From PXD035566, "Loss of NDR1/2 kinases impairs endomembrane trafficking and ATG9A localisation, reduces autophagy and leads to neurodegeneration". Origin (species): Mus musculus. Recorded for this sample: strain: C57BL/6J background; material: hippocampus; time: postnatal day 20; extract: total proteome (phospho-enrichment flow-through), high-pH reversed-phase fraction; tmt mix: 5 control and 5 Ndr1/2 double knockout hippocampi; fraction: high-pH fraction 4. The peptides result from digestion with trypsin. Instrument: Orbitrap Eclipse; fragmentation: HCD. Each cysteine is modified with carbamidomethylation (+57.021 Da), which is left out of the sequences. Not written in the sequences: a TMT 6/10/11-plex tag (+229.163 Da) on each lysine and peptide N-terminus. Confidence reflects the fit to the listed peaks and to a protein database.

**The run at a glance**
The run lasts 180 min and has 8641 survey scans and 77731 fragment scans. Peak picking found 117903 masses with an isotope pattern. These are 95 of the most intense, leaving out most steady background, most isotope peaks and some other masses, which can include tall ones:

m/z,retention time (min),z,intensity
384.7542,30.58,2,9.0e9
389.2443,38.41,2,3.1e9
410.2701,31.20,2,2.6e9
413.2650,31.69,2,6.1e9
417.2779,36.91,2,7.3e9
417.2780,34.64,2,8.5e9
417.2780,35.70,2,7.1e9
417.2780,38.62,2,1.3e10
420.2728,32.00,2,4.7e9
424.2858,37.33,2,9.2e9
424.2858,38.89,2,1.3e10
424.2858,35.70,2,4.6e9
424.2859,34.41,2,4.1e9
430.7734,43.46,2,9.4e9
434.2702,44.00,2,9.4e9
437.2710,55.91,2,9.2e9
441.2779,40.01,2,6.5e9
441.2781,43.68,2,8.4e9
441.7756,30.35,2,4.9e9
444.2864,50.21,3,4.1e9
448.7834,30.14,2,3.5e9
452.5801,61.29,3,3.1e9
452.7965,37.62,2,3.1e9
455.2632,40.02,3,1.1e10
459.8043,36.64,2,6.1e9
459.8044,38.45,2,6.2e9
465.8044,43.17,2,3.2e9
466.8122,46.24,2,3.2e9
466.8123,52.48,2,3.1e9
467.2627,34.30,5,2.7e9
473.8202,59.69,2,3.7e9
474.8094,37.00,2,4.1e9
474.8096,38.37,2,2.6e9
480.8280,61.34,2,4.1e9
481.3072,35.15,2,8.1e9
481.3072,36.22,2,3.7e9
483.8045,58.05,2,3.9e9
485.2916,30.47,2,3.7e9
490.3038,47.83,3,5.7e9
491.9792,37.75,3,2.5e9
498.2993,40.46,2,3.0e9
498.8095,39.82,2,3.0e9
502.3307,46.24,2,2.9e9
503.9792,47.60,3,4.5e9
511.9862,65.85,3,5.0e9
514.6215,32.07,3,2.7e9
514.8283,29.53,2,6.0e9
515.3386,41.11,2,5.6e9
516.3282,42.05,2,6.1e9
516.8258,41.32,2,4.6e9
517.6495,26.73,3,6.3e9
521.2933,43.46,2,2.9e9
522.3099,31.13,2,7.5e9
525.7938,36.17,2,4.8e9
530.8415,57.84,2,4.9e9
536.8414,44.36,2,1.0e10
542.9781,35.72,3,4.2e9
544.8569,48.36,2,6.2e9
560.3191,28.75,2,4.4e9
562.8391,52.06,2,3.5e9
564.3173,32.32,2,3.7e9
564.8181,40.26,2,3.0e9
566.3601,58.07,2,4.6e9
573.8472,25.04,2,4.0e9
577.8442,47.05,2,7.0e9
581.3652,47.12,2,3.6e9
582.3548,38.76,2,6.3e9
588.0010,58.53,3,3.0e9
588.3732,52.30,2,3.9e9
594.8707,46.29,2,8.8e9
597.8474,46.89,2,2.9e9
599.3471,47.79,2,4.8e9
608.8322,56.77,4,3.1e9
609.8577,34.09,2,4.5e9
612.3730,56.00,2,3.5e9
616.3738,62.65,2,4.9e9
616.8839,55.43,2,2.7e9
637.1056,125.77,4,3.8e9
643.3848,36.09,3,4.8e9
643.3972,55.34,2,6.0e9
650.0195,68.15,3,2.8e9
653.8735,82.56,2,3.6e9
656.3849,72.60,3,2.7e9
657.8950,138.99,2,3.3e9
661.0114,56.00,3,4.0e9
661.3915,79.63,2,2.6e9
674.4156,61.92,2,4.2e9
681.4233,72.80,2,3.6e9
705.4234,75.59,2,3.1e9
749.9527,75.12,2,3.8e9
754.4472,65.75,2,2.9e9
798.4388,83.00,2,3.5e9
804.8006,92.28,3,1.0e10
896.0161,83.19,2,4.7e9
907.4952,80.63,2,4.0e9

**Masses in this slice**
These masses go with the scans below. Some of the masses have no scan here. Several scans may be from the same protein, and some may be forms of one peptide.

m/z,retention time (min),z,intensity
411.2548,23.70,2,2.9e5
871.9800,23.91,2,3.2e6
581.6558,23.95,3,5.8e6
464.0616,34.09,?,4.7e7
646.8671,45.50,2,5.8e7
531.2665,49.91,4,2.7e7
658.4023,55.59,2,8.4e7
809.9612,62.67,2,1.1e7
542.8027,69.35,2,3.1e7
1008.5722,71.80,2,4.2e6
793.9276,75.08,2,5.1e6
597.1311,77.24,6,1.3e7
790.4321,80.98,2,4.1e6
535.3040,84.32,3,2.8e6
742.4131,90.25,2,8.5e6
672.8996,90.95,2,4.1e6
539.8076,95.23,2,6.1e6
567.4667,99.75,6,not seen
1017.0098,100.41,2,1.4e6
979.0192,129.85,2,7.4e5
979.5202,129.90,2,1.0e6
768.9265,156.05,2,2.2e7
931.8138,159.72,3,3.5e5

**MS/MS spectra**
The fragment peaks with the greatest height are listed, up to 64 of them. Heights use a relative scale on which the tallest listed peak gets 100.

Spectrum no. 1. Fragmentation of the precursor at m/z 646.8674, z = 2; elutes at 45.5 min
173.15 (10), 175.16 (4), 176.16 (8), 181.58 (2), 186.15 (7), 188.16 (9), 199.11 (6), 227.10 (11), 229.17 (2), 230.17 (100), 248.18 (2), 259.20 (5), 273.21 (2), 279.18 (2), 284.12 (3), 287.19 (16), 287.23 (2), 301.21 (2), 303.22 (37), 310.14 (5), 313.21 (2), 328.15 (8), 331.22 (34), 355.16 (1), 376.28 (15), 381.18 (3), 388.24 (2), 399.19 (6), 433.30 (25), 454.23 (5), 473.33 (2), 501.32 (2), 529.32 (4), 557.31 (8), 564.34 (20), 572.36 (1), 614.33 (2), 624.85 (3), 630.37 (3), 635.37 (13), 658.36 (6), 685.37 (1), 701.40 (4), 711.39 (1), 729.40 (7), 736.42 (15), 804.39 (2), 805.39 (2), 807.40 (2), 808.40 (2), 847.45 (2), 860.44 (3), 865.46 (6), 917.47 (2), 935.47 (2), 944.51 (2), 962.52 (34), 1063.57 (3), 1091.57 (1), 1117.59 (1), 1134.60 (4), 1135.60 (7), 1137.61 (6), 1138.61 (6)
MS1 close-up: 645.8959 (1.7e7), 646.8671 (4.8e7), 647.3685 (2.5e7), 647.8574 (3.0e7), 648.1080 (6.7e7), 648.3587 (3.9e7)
Ions assigned: y1+ 376.28; y2+ 433.30; y3+ 564.34; y4+ 635.37; y5+ 736.42; y6+ 865.46; y7+ 962.52; b1+ 331.22; b3+ 557.31; b4+ 658.36; b5+ 729.40; b6+ 860.44; b7+ 917.47; y6-H2O+ 847.45; y7-H2O+ 944.51; b5-H2O+ 711.39; a1+ 303.22; a3+ 529.32; a4+ 630.37; a5+ 701.40; internal PE-CO 199.11; internal PE 227.10; internal PET-H2O 310.14; internal PET 328.15; internal PETA 399.19; whole tag 230.17
Proposed peptide: TPETAMGK (99%)
From: Neutral amino acid transporter A (Slc1a4, O35874)

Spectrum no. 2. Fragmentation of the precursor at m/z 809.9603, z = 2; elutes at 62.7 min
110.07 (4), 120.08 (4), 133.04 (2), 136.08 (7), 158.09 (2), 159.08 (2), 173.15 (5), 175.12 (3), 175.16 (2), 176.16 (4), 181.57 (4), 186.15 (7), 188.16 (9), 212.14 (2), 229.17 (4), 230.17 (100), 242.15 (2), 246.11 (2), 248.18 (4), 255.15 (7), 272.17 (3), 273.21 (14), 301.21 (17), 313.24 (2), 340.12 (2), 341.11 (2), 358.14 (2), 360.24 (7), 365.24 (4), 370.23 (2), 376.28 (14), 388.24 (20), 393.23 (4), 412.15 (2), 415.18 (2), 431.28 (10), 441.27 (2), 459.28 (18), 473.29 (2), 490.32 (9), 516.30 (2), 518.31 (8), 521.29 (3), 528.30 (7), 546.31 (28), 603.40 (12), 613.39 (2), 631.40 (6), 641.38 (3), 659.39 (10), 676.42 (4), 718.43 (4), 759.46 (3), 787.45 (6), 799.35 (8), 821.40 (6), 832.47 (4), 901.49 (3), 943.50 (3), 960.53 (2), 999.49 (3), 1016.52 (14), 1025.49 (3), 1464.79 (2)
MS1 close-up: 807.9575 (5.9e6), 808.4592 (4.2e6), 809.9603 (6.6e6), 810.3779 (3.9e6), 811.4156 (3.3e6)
Ions assigned: y1+ 376.28; y2+ 490.32; y3+ 603.40; y4+ 718.43; y5+ 832.47; y6+ 960.53; b1+ 301.21; b2+ 388.24; b3+ 459.28; b4+ 546.31; b5+ 659.39; b6+ 787.45; b7+ 901.49; b8+ 1016.52; y2-NH3+ 473.29; y6-NH3+ 943.50; b2-H2O+ 370.23; b3-H2O+ 441.27; b4-H2O+ 528.30; b5-H2O+ 641.38; b8-NH3+ 999.49; a1+ 273.21; a2+ 360.24; a3+ 431.28; a4+ 518.31; a5+ 631.40; a6+ 759.46; internal SA 159.08; internal LQ 242.15; internal SAS 246.11; internal QND 358.14; whole tag 230.17
Proposed peptide: ASASLQNDLNK (99%)
From: Abscission/NoCut checkpoint regulator (Zfyve19, Q9DAZ9)

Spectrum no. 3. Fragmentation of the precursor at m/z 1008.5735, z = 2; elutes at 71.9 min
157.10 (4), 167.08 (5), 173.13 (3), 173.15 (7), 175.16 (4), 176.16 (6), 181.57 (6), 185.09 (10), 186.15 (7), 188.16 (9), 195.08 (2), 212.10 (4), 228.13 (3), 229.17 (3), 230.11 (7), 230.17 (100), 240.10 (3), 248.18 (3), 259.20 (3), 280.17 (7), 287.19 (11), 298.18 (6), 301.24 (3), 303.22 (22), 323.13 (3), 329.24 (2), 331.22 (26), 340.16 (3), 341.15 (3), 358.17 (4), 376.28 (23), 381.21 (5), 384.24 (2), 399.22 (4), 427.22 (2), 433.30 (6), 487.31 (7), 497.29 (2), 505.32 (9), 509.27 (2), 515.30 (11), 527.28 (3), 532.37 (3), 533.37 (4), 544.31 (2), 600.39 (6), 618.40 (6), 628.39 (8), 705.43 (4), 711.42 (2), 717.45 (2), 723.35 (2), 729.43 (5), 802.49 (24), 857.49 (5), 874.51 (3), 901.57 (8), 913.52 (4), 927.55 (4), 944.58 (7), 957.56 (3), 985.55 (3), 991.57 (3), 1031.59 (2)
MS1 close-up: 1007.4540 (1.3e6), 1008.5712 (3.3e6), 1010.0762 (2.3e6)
Ions assigned: y1+ 376.28; y2+ 505.32; y3+ 618.40; y4+ 705.43; y5+ 802.49; y7+ 1031.59; b1+ 331.22; b3+ 515.30; b4+ 628.39; b5+ 729.43; b6+ 857.49; b7+ 985.55; y3-H2O+ 600.39; y6-NH3+ 913.52; b3-H2O+ 497.29; b5-H2O+ 711.42; a1+ 303.22; a3+ 487.31; a7+ 957.56; internal PSL-H2O 280.17; internal PSL 298.18; internal TQQ-H2O 340.16; internal TQQ 358.17; internal PSLT 399.22; internal PSLE 427.22; internal PSLTQ 527.28; whole tag 230.17
Proposed peptide: TPSLTQQTQPSLEK (99%)
From: Serine/threonine-protein kinase WNK2 (Wnk2, Q3UH66)

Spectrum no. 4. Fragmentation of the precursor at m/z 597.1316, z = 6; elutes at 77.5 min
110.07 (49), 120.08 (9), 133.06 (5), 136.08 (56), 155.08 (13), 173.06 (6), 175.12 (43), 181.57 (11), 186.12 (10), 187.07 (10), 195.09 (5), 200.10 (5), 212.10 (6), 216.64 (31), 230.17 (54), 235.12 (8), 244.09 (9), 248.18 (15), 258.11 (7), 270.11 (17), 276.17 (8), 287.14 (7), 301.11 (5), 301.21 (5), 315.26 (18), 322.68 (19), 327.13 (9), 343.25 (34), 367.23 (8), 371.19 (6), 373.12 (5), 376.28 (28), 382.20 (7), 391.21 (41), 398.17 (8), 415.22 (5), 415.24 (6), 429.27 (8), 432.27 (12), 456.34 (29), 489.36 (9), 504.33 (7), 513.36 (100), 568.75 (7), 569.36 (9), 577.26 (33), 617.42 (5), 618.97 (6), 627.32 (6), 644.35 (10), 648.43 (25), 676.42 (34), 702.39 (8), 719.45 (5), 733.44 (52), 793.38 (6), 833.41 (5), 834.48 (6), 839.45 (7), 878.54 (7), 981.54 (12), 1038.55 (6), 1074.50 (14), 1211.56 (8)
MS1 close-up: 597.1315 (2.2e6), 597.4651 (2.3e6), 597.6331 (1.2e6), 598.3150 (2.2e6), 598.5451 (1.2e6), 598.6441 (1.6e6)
Ions assigned: y1+ 175.12; y3+ 432.27; y3++ 216.64; y5+ 644.35; y5++ 322.68; y6++ 391.21; y9++ 577.26; y15+++ 618.97; b1+ 343.25; b2+ 456.34; b3+ 513.36; b4+ 676.42; b5+ 733.44; y3-NH3+ 415.24; y5-NH3+ 627.32; y6-H2O++ 382.20; y9-NH3++ 568.75; a1+ 315.26; a4+ 648.43; internal GP 155.08; internal GD 173.06; internal GE 187.07; internal HG 195.09; internal QA 200.10; internal GPG 212.10; internal HP 235.12; internal DQ 244.09; internal AGE 258.11; internal PGD 270.11; internal GDQ 301.11; internal GPGD 327.13; internal DPC 373.12; internal PGDQ 398.17; H immonium 110.07; F immonium 120.08; Y immonium 136.08; whole tag 230.17
Proposed peptide: LLGYGPGDQAGEAQHGFLLRDPCDHPDTRR (90%)
From: UMP-CMP kinase 2, mitochondrial (Cmpk2, Q3U5Q7)

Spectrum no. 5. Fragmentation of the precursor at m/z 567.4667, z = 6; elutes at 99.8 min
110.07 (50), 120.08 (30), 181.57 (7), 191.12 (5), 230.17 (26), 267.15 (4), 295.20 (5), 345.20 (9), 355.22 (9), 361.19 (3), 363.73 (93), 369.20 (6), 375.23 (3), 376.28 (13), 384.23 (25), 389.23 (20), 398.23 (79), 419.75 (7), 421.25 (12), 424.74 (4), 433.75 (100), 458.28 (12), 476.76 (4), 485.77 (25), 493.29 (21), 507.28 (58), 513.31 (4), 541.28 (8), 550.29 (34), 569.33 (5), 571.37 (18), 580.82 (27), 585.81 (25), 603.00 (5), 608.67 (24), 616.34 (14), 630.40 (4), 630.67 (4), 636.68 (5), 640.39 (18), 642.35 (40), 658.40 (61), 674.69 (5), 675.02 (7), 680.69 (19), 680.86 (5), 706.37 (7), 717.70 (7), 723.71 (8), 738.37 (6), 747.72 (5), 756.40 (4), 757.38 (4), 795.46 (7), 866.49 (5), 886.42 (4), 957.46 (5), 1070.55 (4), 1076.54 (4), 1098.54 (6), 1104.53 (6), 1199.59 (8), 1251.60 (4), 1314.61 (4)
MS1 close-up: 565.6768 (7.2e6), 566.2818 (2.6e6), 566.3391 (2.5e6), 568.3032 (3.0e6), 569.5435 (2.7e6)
Ions assigned: y1+ 376.28; y3++ 295.20; y4++ 363.73; y5++ 421.25; y6++ 485.77; y7++ 550.29; y8++ 585.81; y9++ 642.35; y11++ 756.40; y14+++ 608.67; y16+++ 680.69; y17+++ 723.71; b1+ 345.20; b2+ 458.28; b3+ 571.37; b4+ 658.40; b5+ 795.46; b5++ 398.23; b6+ 866.49; b6++ 433.75; b7++ 507.28; b8++ 580.82; b9++ 616.34; b10++ 680.86; b11++ 738.37; b17+++ 706.37; y4-NH3++ 355.22; y6-H2O++ 476.76; y7-H2O++ 541.28; y17-NH3++ 1076.54; b4-H2O+ 640.39; b5-H2O++ 389.23; b6-H2O++ 424.74; a4+ 630.40; H immonium 110.07; F immonium 120.08; whole tag 230.17
Proposed peptide: DLLSHAFFAEDTGVRVELAEEDHGRK (99%)
From: Serine/threonine-protein kinase WNK2 (Wnk2, Q3UH66)

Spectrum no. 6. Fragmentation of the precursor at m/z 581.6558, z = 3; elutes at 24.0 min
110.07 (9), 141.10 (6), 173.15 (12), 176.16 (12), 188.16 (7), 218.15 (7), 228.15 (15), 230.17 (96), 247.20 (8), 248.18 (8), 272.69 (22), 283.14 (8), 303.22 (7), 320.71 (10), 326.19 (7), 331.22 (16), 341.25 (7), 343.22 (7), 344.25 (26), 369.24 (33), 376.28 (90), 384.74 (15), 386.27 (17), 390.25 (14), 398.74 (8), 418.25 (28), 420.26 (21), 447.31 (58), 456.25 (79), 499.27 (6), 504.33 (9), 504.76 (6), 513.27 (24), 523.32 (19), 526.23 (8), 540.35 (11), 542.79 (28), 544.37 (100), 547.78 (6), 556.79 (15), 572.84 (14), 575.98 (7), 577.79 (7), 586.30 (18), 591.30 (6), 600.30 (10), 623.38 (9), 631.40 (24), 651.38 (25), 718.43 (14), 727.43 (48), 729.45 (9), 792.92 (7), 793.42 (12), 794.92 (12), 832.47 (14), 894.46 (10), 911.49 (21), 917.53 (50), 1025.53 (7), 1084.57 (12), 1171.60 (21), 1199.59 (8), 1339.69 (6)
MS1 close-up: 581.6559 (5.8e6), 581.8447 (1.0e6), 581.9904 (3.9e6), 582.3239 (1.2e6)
Ions assigned: y1+ 376.28; y2+ 447.31; y3+ 544.37; y3++ 272.69; y4+ 631.40; y5+ 718.43; y6+ 832.47; b1+ 386.27; b3+ 540.35; b5++ 398.74; b6+ 911.49; b6++ 456.25; b7+ 1025.53; b7++ 513.27; b8++ 556.79; b9+ 1199.59; b9++ 600.30; y11-H2O+ 1339.69; b3-NH3+ 523.32; b4-NH3+ 651.38; b4-NH3++ 326.19; b6-NH3+ 894.46; b7-NH3++ 504.76; b8-H2O++ 547.78; b9-H2O++ 591.30; a9+ 1171.60; prec-NH3+++ 575.98; internal PGQ 283.14; internal PGQQD 526.23; whole tag 230.17
Proposed peptide: RPGQQDNSSPAK (99%)
From: Serine/threonine-protein kinase WNK2 (Wnk2, Q3UH66)

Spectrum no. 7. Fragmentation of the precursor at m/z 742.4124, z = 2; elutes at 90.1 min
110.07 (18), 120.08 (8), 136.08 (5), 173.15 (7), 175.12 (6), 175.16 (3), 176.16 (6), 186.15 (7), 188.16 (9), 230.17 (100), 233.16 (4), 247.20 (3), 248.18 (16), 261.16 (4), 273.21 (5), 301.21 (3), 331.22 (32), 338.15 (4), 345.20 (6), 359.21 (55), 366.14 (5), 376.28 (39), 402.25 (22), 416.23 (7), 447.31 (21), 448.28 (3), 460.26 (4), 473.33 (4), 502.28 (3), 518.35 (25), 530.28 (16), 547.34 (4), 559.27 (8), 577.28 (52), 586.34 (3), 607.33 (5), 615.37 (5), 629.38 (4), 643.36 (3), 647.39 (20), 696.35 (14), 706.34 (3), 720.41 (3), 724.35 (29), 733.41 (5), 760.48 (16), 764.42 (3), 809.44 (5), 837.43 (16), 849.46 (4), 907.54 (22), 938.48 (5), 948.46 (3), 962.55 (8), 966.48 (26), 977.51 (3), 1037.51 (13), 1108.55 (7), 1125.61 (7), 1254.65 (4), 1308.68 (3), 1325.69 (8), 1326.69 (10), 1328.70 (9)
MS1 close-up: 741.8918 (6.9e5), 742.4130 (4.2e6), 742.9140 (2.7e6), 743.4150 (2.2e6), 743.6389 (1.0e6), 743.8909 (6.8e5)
Ions assigned: y1+ 376.28; y4+ 764.42; y7+ 1125.61; b1+ 359.21; b2+ 460.26; b3+ 607.33; b4+ 720.41; b5+ 849.46; b6+ 977.51; b7+ 1108.55; a1+ 331.22; prec-H2O++ 733.41; F immonium 120.08; whole tag 230.17
Proposed peptide: ETFIEQMK (99%)
From: Serine/threonine-protein kinase WNK2 (Wnk2, Q3UH66)

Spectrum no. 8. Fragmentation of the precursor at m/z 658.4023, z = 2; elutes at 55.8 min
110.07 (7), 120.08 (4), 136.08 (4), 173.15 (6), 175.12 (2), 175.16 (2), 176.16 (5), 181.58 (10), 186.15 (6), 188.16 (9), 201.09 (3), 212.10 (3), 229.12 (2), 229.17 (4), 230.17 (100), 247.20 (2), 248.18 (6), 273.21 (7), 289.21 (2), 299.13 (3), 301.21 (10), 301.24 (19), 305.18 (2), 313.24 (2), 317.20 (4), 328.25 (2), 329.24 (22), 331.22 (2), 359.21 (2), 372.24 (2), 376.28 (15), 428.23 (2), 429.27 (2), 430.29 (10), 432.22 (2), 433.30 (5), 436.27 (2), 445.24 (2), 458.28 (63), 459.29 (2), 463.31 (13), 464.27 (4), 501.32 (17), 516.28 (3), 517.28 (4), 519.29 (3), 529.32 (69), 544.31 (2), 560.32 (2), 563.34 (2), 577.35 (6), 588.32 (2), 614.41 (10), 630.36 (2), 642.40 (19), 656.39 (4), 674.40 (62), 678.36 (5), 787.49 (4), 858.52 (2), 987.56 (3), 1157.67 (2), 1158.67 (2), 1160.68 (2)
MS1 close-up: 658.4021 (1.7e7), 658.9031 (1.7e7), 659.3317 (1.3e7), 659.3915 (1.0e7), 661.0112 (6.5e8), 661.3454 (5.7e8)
Ions assigned: y1+ 376.28; y2+ 463.31; y3+ 577.35; y4+ 674.40; y5+ 787.49; y6+ 858.52; y7+ 987.56; b1+ 329.24; b2+ 458.28; b3+ 529.32; b4+ 642.40; y3-NH3+ 560.32; y4-H2O+ 656.39; a1+ 301.24; a2+ 430.29; a3+ 501.32; a4+ 614.41; internal EA 201.09; internal PN 212.10; internal PNS 299.13; whole tag 230.17
Proposed peptide: VEAIPNSK (99%)
From: Neutral amino acid transporter A (Slc1a4, O35874)

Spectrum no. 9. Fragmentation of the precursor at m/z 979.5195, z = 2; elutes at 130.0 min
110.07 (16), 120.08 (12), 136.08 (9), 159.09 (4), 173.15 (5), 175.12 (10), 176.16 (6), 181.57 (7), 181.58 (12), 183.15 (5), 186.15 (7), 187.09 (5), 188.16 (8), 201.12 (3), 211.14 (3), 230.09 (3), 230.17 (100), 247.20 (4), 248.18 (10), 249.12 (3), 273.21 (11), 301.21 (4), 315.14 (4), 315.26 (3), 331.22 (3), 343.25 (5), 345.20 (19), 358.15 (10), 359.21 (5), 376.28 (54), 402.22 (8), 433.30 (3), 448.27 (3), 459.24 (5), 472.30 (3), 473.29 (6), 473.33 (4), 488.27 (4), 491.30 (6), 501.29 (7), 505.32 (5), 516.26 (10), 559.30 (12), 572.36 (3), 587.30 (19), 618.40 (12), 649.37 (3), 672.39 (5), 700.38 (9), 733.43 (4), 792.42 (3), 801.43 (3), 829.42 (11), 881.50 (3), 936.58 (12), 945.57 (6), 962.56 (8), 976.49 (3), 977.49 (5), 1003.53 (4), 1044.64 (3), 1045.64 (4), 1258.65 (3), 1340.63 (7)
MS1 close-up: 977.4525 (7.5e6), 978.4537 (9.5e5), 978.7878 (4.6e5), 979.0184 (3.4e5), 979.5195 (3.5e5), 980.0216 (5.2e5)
Ions assigned: y1+ 376.28; y2+ 505.32; y3+ 618.40; y4+ 733.43; b1+ 345.20; b2+ 459.24; b3+ 516.26; b4+ 587.30; b5+ 700.38; b6+ 829.42; b7+ 976.49; a3+ 488.27; a4+ 559.30; a5+ 672.39; a6+ 801.43; F immonium 120.08; whole tag 230.17; b7+ iso1 977.49
Proposed peptide: DNGAIEFTFDLEK picked at isotope +1 (99%)
From: Serine/threonine-protein kinase WNK2 (Wnk2, Q3UH66)

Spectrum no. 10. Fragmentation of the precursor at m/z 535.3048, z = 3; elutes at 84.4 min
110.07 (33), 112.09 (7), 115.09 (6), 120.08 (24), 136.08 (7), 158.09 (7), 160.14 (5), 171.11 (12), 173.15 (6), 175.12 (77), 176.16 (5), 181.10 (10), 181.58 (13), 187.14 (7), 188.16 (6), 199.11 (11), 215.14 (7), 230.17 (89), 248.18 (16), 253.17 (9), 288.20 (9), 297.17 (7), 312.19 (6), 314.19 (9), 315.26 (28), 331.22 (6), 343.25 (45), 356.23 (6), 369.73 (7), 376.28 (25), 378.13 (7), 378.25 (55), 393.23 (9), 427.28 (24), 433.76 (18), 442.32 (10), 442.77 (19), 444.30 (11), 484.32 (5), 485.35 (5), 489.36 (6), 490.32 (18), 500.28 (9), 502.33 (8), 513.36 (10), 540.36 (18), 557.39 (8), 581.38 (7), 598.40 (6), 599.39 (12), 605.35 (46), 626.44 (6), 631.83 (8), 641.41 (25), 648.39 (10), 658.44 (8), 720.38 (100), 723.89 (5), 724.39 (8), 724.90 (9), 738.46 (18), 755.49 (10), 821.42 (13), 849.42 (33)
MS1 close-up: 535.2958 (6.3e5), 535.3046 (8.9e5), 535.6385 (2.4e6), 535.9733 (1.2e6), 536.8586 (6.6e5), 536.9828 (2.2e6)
Ions assigned: y1+ 175.12; y2+ 331.22; y3+ 444.30; y4+ 557.39; y5+ 658.44; y6+ 755.49; y6++ 378.25; y7++ 442.77; y8++ 500.28; b1+ 343.25; b2+ 490.32; b3+ 605.35; b4+ 720.38; b5+ 849.42; y1-NH3+ 158.09; y2-NH3+ 314.19; y3-NH3+ 427.28; y4-NH3+ 540.36; y5-NH3+ 641.41; y6-NH3+ 738.46; y6-NH3++ 369.73; y7-H2O++ 433.76; a1+ 315.26; a5+ 821.42; internal PT-CO 171.11; internal PT-H2O 181.10; internal TI-CO 187.14; internal PT 199.11; internal TI 215.14; internal PTI 312.19; internal FDD 378.13; internal TIIR 484.32; internal PTIIR 581.38; R-NH3 immonium 112.09; F immonium 120.08; whole tag 230.17
Proposed peptide: IFDDEPTIIRR (99%)
From: UMP-CMP kinase 2, mitochondrial (Cmpk2, Q3U5Q7)

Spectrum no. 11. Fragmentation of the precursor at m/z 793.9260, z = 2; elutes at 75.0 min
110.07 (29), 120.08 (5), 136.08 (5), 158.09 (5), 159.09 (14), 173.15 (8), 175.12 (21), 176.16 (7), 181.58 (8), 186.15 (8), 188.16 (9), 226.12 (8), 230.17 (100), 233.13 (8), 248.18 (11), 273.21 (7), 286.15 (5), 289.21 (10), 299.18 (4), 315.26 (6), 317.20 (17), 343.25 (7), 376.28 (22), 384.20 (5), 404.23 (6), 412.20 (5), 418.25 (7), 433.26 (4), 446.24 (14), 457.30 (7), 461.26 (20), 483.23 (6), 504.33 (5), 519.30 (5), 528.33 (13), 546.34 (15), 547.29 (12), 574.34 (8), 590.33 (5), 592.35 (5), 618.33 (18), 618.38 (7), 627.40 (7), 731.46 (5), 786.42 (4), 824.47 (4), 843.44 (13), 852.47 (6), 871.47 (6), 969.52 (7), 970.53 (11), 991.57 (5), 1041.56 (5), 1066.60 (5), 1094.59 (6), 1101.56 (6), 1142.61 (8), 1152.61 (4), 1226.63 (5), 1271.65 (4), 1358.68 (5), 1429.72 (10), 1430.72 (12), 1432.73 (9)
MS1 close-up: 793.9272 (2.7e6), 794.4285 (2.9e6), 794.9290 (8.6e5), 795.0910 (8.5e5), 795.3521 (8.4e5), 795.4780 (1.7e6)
Ions assigned: y1+ 175.12; y9+ 969.52; b1+ 317.20; b2+ 446.24; b3+ 547.29; b4+ 618.33; b6+ 786.42; b7+ 843.44; y1-NH3+ 158.09; y2-NH3+ 286.15; a1+ 289.21; a2+ 418.25; a3+ 519.30; a4+ 590.33; internal PAG 226.12; internal PAGW 412.20; internal PAGWA 483.23; W immonium 159.09; whole tag 230.17
Proposed peptide: SETAPAGWALAQR (99%)
From: Serine/threonine-protein kinase WNK2 (Wnk2, Q3UH66)

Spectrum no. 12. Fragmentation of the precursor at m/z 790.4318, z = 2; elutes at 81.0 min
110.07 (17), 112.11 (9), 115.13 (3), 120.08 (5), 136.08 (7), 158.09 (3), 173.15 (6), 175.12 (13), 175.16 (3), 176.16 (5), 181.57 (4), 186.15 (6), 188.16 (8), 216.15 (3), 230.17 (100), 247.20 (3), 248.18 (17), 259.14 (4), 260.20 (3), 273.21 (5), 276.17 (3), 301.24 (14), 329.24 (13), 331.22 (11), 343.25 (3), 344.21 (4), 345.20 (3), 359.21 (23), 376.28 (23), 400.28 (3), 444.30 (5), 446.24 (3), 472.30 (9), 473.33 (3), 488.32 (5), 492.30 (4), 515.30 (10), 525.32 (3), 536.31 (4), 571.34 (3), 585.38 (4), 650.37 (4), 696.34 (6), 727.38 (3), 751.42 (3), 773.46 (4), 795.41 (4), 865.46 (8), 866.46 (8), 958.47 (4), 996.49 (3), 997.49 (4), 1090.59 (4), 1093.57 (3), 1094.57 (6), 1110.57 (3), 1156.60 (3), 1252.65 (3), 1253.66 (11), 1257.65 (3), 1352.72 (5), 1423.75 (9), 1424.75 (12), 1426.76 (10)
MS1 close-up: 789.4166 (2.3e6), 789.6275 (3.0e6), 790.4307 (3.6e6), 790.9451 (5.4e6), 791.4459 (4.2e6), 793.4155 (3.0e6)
Ions assigned: y1+ 376.28; y2+ 536.31; b1+ 359.21; b2+ 472.30; b3+ 585.38; a1+ 331.22; a2+ 444.30; whole tag 230.17
Proposed peptide: EIIGECICK (95%)
From: Serine/threonine-protein kinase WNK2 (Wnk2, Q3UH66)
Probable co-eluting peptide: VYSATNVELVTR, 2+, precursor 790.95. Ions: y1+ 175.12; y2+ 276.17; y4+ 488.32; b2+ 492.30; b4+ 650.37; b5+ 751.42; b6+ 865.46; b8+ 1093.57; y11+ 1252.65

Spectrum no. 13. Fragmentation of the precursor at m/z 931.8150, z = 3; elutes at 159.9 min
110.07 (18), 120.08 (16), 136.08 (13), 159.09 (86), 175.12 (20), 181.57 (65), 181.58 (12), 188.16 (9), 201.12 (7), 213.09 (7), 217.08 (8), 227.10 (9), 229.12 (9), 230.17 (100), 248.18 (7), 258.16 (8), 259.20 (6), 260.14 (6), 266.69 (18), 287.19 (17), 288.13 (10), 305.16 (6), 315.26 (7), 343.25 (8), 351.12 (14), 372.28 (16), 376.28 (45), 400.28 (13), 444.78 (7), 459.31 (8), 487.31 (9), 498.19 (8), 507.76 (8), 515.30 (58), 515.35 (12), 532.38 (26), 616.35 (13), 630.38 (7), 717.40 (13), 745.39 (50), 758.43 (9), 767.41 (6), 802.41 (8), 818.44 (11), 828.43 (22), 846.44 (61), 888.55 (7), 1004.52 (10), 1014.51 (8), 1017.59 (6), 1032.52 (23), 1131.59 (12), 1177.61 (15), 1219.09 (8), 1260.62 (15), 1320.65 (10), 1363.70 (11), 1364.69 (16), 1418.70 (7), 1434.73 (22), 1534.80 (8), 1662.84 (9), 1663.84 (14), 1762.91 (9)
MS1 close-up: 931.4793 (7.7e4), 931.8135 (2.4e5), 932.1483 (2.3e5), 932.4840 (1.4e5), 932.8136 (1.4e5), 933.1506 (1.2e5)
Ions assigned: y1+ 376.28; y2+ 532.38; y2++ 266.69; y5+ 888.55; y5++ 444.78; y6+ 1017.59; y7+ 1177.61; y8+ 1363.70; y9+ 1434.73; y10++ 767.41; y11+ 1662.84; b1+ 287.19; b2+ 400.28; b3+ 515.30; b4+ 616.35; b5+ 745.39; b6+ 846.44; b7+ 1032.52; b8+ 1131.59; b9+ 1260.62; y2-NH3+ 515.35; y3-NH3+ 630.38; y4-NH3+ 758.43; b6-H2O+ 828.43; b7-H2O+ 1014.51; a1+ 259.20; a2+ 372.28; a3+ 487.31; a5+ 717.40; a6+ 818.44; a7+ 1004.52; internal LD-CO 201.12; internal DT 217.08; internal LD 229.12; internal TW-CO 260.14; internal TW 288.13; W immonium 159.09; whole tag 230.17; y8+ iso1 1364.69; y11+ iso1 1663.84
Proposed peptide: GLDTETWVEVAWCELQDRK (99%)
From: Serine/threonine-protein kinase WNK2 (Wnk2, Q3UH66) (or a close relative)

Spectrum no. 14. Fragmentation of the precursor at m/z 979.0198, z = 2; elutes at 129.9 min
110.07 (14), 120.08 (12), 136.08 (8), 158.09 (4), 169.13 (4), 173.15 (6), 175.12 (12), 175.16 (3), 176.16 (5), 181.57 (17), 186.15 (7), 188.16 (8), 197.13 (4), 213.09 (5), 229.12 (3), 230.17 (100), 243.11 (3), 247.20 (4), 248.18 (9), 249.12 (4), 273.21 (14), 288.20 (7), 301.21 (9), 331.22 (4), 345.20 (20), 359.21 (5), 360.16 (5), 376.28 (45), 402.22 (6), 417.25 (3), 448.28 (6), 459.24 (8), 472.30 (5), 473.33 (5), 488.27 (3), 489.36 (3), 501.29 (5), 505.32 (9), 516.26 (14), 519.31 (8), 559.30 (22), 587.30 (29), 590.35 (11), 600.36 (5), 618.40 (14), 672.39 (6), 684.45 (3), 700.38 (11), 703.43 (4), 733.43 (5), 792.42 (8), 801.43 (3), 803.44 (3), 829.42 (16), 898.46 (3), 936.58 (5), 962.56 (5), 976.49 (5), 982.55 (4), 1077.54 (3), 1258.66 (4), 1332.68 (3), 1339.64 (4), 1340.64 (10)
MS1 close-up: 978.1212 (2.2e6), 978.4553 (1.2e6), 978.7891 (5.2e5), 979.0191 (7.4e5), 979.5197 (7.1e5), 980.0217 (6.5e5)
Ions assigned: y1+ 376.28; y2+ 505.32; y3+ 618.40; y4+ 733.43; b1+ 345.20; b2+ 459.24; b3+ 516.26; b4+ 587.30; b5+ 700.38; b6+ 829.42; b7+ 976.49; b8+ 1077.54; b10+ 1339.64; a3+ 488.27; a4+ 559.30; a5+ 672.39; a6+ 801.43; internal NGA 243.11; F immonium 120.08; whole tag 230.17
Proposed peptide: DNGAIEFTFDLEK (99%)
From: Serine/threonine-protein kinase WNK2 (Wnk2, Q3UH66)

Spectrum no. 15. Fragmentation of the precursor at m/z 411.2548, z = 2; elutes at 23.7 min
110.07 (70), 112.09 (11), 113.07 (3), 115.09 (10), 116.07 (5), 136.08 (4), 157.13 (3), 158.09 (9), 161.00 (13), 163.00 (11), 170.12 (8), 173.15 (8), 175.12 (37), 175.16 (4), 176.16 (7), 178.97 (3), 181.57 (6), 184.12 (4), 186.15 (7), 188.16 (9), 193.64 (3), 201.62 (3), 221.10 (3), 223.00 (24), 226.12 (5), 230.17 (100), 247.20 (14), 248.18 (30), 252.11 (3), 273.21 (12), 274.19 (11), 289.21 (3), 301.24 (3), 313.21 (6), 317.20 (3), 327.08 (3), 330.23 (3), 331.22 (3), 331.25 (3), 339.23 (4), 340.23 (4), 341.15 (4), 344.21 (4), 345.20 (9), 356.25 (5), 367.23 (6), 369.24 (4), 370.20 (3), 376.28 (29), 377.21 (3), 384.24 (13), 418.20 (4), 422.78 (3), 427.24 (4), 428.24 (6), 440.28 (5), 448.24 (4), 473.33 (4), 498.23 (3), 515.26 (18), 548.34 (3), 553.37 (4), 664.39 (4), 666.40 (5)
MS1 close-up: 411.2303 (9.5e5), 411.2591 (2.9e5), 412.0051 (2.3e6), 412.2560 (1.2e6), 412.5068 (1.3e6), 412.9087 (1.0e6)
Ions assigned: none
Proposed peptide: unknown

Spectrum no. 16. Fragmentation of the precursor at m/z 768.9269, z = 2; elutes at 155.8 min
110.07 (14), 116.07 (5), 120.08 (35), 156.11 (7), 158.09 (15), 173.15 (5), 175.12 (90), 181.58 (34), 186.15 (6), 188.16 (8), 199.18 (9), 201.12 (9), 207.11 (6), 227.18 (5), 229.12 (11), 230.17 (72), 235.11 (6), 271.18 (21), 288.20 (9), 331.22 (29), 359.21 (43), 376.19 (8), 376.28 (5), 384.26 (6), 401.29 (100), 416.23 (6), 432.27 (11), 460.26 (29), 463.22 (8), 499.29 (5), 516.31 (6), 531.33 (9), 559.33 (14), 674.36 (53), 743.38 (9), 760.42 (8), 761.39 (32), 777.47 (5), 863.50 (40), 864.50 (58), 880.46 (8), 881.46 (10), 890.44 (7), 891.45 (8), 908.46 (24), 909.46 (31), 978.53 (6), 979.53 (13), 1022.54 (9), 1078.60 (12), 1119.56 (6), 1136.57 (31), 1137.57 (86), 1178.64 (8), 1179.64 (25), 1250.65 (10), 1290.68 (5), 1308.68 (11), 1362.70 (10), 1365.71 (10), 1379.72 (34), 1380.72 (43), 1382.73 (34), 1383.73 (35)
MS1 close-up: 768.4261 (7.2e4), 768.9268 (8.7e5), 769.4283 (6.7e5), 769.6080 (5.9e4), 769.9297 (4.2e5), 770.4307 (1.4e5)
Ions assigned: y1+ 175.12; y2+ 288.20; y3+ 401.29; y4+ 516.31; y7+ 863.50; y8+ 978.53; y10+ 1178.64; b1+ 359.21; b2+ 460.26; b3+ 559.33; b4+ 674.36; b5+ 761.39; b6+ 908.46; b8+ 1136.57; y1-NH3+ 158.09; y2-NH3+ 271.18; y3-NH3+ 384.26; y4-NH3+ 499.29; b5-H2O+ 743.38; b6-H2O+ 890.44; a1+ 331.22; a2+ 432.27; a3+ 531.33; a6+ 880.46; internal LL-CO 199.18; internal TV 201.12; internal SF-CO 207.11; internal LL 227.18; internal LD 229.12; internal SF 235.11; internal FLD 376.19; internal DSFL 463.22; F immonium 120.08; whole tag 230.17
Proposed peptide: ETVDSFLDLLR (99%)
From: Neutral amino acid transporter A (Slc1a4, O35874)

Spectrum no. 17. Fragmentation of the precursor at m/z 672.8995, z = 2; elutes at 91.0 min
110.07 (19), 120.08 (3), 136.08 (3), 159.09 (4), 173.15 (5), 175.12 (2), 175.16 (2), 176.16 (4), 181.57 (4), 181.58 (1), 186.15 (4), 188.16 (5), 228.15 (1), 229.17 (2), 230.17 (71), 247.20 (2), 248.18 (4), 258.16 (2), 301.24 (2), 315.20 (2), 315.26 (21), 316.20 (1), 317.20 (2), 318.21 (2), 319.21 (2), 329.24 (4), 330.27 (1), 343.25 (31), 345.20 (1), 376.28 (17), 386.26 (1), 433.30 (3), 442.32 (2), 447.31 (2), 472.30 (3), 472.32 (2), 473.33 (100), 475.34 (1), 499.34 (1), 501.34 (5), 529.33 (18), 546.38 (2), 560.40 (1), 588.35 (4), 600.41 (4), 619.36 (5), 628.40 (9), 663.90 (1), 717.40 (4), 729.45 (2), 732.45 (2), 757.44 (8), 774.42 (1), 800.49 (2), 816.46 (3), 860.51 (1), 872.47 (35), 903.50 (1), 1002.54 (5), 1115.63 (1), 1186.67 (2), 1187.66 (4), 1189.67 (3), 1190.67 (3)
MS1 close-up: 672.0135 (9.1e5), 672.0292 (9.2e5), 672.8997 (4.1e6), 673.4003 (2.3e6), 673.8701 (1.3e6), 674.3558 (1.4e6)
Ions assigned: y1+ 376.28; y2+ 473.33; y3+ 588.35; y4+ 717.40; y5+ 816.46; y6+ 1002.54; b1+ 343.25; b2+ 529.33; b3+ 628.40; b4+ 757.44; b5+ 872.47; a1+ 315.26; a2+ 501.34; a3+ 600.41; a4+ 729.45; W immonium 159.09; whole tag 230.17
Proposed peptide: LWVEDPK (99%)
From: Serine/threonine-protein kinase WNK2 (Wnk2, Q3UH66) (or a close relative)

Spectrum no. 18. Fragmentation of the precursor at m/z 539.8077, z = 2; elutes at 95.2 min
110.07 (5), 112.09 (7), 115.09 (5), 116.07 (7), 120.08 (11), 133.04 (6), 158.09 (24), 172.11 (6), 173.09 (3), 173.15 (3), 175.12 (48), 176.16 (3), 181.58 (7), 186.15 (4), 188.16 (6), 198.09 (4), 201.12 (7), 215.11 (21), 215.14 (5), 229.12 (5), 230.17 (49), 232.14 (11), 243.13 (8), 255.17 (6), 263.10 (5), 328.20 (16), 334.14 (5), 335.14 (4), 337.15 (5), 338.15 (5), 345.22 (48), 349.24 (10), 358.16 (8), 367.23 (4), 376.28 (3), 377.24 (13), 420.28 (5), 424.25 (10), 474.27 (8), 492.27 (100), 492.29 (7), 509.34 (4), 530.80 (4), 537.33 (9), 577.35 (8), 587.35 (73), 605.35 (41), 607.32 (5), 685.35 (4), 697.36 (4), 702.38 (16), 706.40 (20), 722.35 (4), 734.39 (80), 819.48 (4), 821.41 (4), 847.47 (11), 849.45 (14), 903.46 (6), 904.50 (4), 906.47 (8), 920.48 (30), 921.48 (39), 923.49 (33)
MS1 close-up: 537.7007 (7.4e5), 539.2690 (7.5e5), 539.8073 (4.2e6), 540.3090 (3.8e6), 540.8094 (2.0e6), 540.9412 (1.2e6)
Ions assigned: y1+ 175.12; y2+ 232.14; y3+ 345.22; y4+ 474.27; y5+ 587.35; y6+ 702.38; b1+ 377.24; b2+ 492.27; b3+ 605.35; b4+ 734.39; b5+ 847.47; b6+ 904.50; y1-NH3+ 158.09; y2-NH3+ 215.11; y3-NH3+ 328.20; y6-NH3+ 685.35; a1+ 349.24; a3+ 577.35; a4+ 706.40; a5+ 819.48; prec-H2O++ 530.80; internal DI-CO 201.12; internal IE-CO 215.14; internal DI 229.12; internal IE 243.13; internal DIE 358.16; R-NH3 immonium 112.09; F immonium 120.08; whole tag 230.17
Proposed peptide: FDIELGR (60%) / FDIEIGR (35%)
The sequence fits with Ile and with Leu.
From: Serine/threonine-protein kinase WNK2 (Wnk2, Q3UH66) (or a close relative)
Probable co-eluting peptide: HGICVVDDFLGR, 3+, precursor 539.62. Ions: b2+ 424.25; y4+ 492.29; b3+ 537.33; y5+ 607.32; b4+ 697.36; y6+ 722.35; y7+ 821.41; y8+ 920.48

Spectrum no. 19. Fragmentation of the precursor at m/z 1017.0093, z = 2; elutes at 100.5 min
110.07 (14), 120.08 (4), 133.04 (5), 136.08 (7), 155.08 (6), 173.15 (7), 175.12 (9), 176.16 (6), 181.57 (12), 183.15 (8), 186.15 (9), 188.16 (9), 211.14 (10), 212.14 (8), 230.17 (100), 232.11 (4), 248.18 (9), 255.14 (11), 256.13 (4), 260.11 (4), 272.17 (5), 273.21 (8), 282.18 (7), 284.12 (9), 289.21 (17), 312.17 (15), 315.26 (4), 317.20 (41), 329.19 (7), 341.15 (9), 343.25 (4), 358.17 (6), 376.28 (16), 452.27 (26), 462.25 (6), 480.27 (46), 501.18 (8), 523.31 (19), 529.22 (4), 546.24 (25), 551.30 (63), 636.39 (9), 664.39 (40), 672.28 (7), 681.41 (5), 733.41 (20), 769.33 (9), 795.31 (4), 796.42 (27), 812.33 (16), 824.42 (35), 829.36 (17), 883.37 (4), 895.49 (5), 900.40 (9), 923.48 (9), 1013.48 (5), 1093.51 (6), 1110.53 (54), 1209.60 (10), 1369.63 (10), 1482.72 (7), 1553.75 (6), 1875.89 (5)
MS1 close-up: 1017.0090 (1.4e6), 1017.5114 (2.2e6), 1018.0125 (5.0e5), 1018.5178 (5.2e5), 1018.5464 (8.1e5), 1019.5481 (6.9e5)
Ions assigned: y1+ 175.12; y2+ 272.17; y3+ 329.19; y5+ 546.24; y8+ 829.36; y9+ 900.40; y10+ 1013.48; y11+ 1110.53; y12+ 1209.60; y13+ 1369.63; y14+ 1482.72; y15+ 1553.75; b1+ 317.20; b2+ 480.27; b3+ 551.30; b4+ 664.39; b5+ 824.42; b6+ 923.48; y2-NH3+ 255.14; y3-NH3+ 312.17; y5-NH3+ 529.22; y8-NH3+ 812.33; y9-NH3+ 883.37; y11-NH3+ 1093.51; b2-H2O+ 462.25; a1+ 289.21; a2+ 452.27; a3+ 523.31; a4+ 636.39; a5+ 796.42; a6+ 895.49; internal PG 155.08; internal PL-CO 183.15; internal PL 211.14; internal CV-CO 232.11; internal CV 260.11; internal PLA 282.18; internal PGE 284.12; internal PGEG 341.15; internal PGEGC 501.18; C(cam) immonium 133.04; Y immonium 136.08; whole tag 230.17
Proposed peptide: SYALCVPLAPGEGCGPR (99%)
From: UMP-CMP kinase 2, mitochondrial (Cmpk2, Q3U5Q7)

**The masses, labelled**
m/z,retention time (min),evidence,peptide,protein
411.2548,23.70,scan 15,not assigned,-
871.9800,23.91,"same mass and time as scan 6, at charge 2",RPGQQDNSSPAK,Wnk2
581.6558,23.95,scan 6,RPGQQDNSSPAK,Wnk2
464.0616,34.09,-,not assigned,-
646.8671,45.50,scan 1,TPETAMGK,Slc1a4
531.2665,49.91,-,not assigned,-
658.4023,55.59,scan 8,VEAIPNSK,Slc1a4
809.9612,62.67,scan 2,ASASLQNDLNK,Zfyve19
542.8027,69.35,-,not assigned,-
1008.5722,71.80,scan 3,TPSLTQQTQPSLEK,Wnk2
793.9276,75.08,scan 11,SETAPAGWALAQR,Wnk2
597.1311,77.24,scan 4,LLGYGPGDQAGEAQHGFLLRDPCDHPDTRR,Cmpk2
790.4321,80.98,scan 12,EIIGECICK,Wnk2
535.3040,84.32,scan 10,IFDDEPTIIRR,Cmpk2
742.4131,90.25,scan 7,ETFIEQMK,Wnk2
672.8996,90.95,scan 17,LWVEDPK,Wnk2 (or a close relative)
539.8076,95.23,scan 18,FDIELGR (I or L uncertain),Wnk2 (or a close relative)
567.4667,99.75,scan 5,DLLSHAFFAEDTGVRVELAEEDHGRK,Wnk2
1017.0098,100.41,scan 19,SYALCVPLAPGEGCGPR,Cmpk2
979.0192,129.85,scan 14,DNGAIEFTFDLEK,Wnk2
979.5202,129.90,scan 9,DNGAIEFTFDLEK picked at isotope +1,Wnk2
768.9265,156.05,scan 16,ETVDSFLDLLR,Slc1a4
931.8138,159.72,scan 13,GLDTETWVEVAWCELQDRK,Wnk2 (or a close relative)

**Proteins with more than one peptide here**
- Scans 1, 8 and 16: 3 peptides of Neutral amino acid transporter A (Slc1a4, O35874). These scans cover residues 24-31, 166-176 and 494-501 of its 532 residues.
- Scans 3, 5, 6, 7, 9, 11, 12, 13, 14, 17 and 18: 10 peptides of Serine/threonine-protein kinase WNK2 (Wnk2, Q3UH66). These scans cover residues 197-203, 212-230, 428-436, 446-471, 478-484, 492-504, 1192-1199, 1556-1582 and 1677-1688 of its 2149 residues. 3 of the peptides could also come from a close relative.
- Scans 4, 10 and 19: 3 peptides of UMP-CMP kinase 2, mitochondrial (Cmpk2, Q3U5Q7). These scans cover residues 72-88, 115-144 and 294-304 of its 447 residues.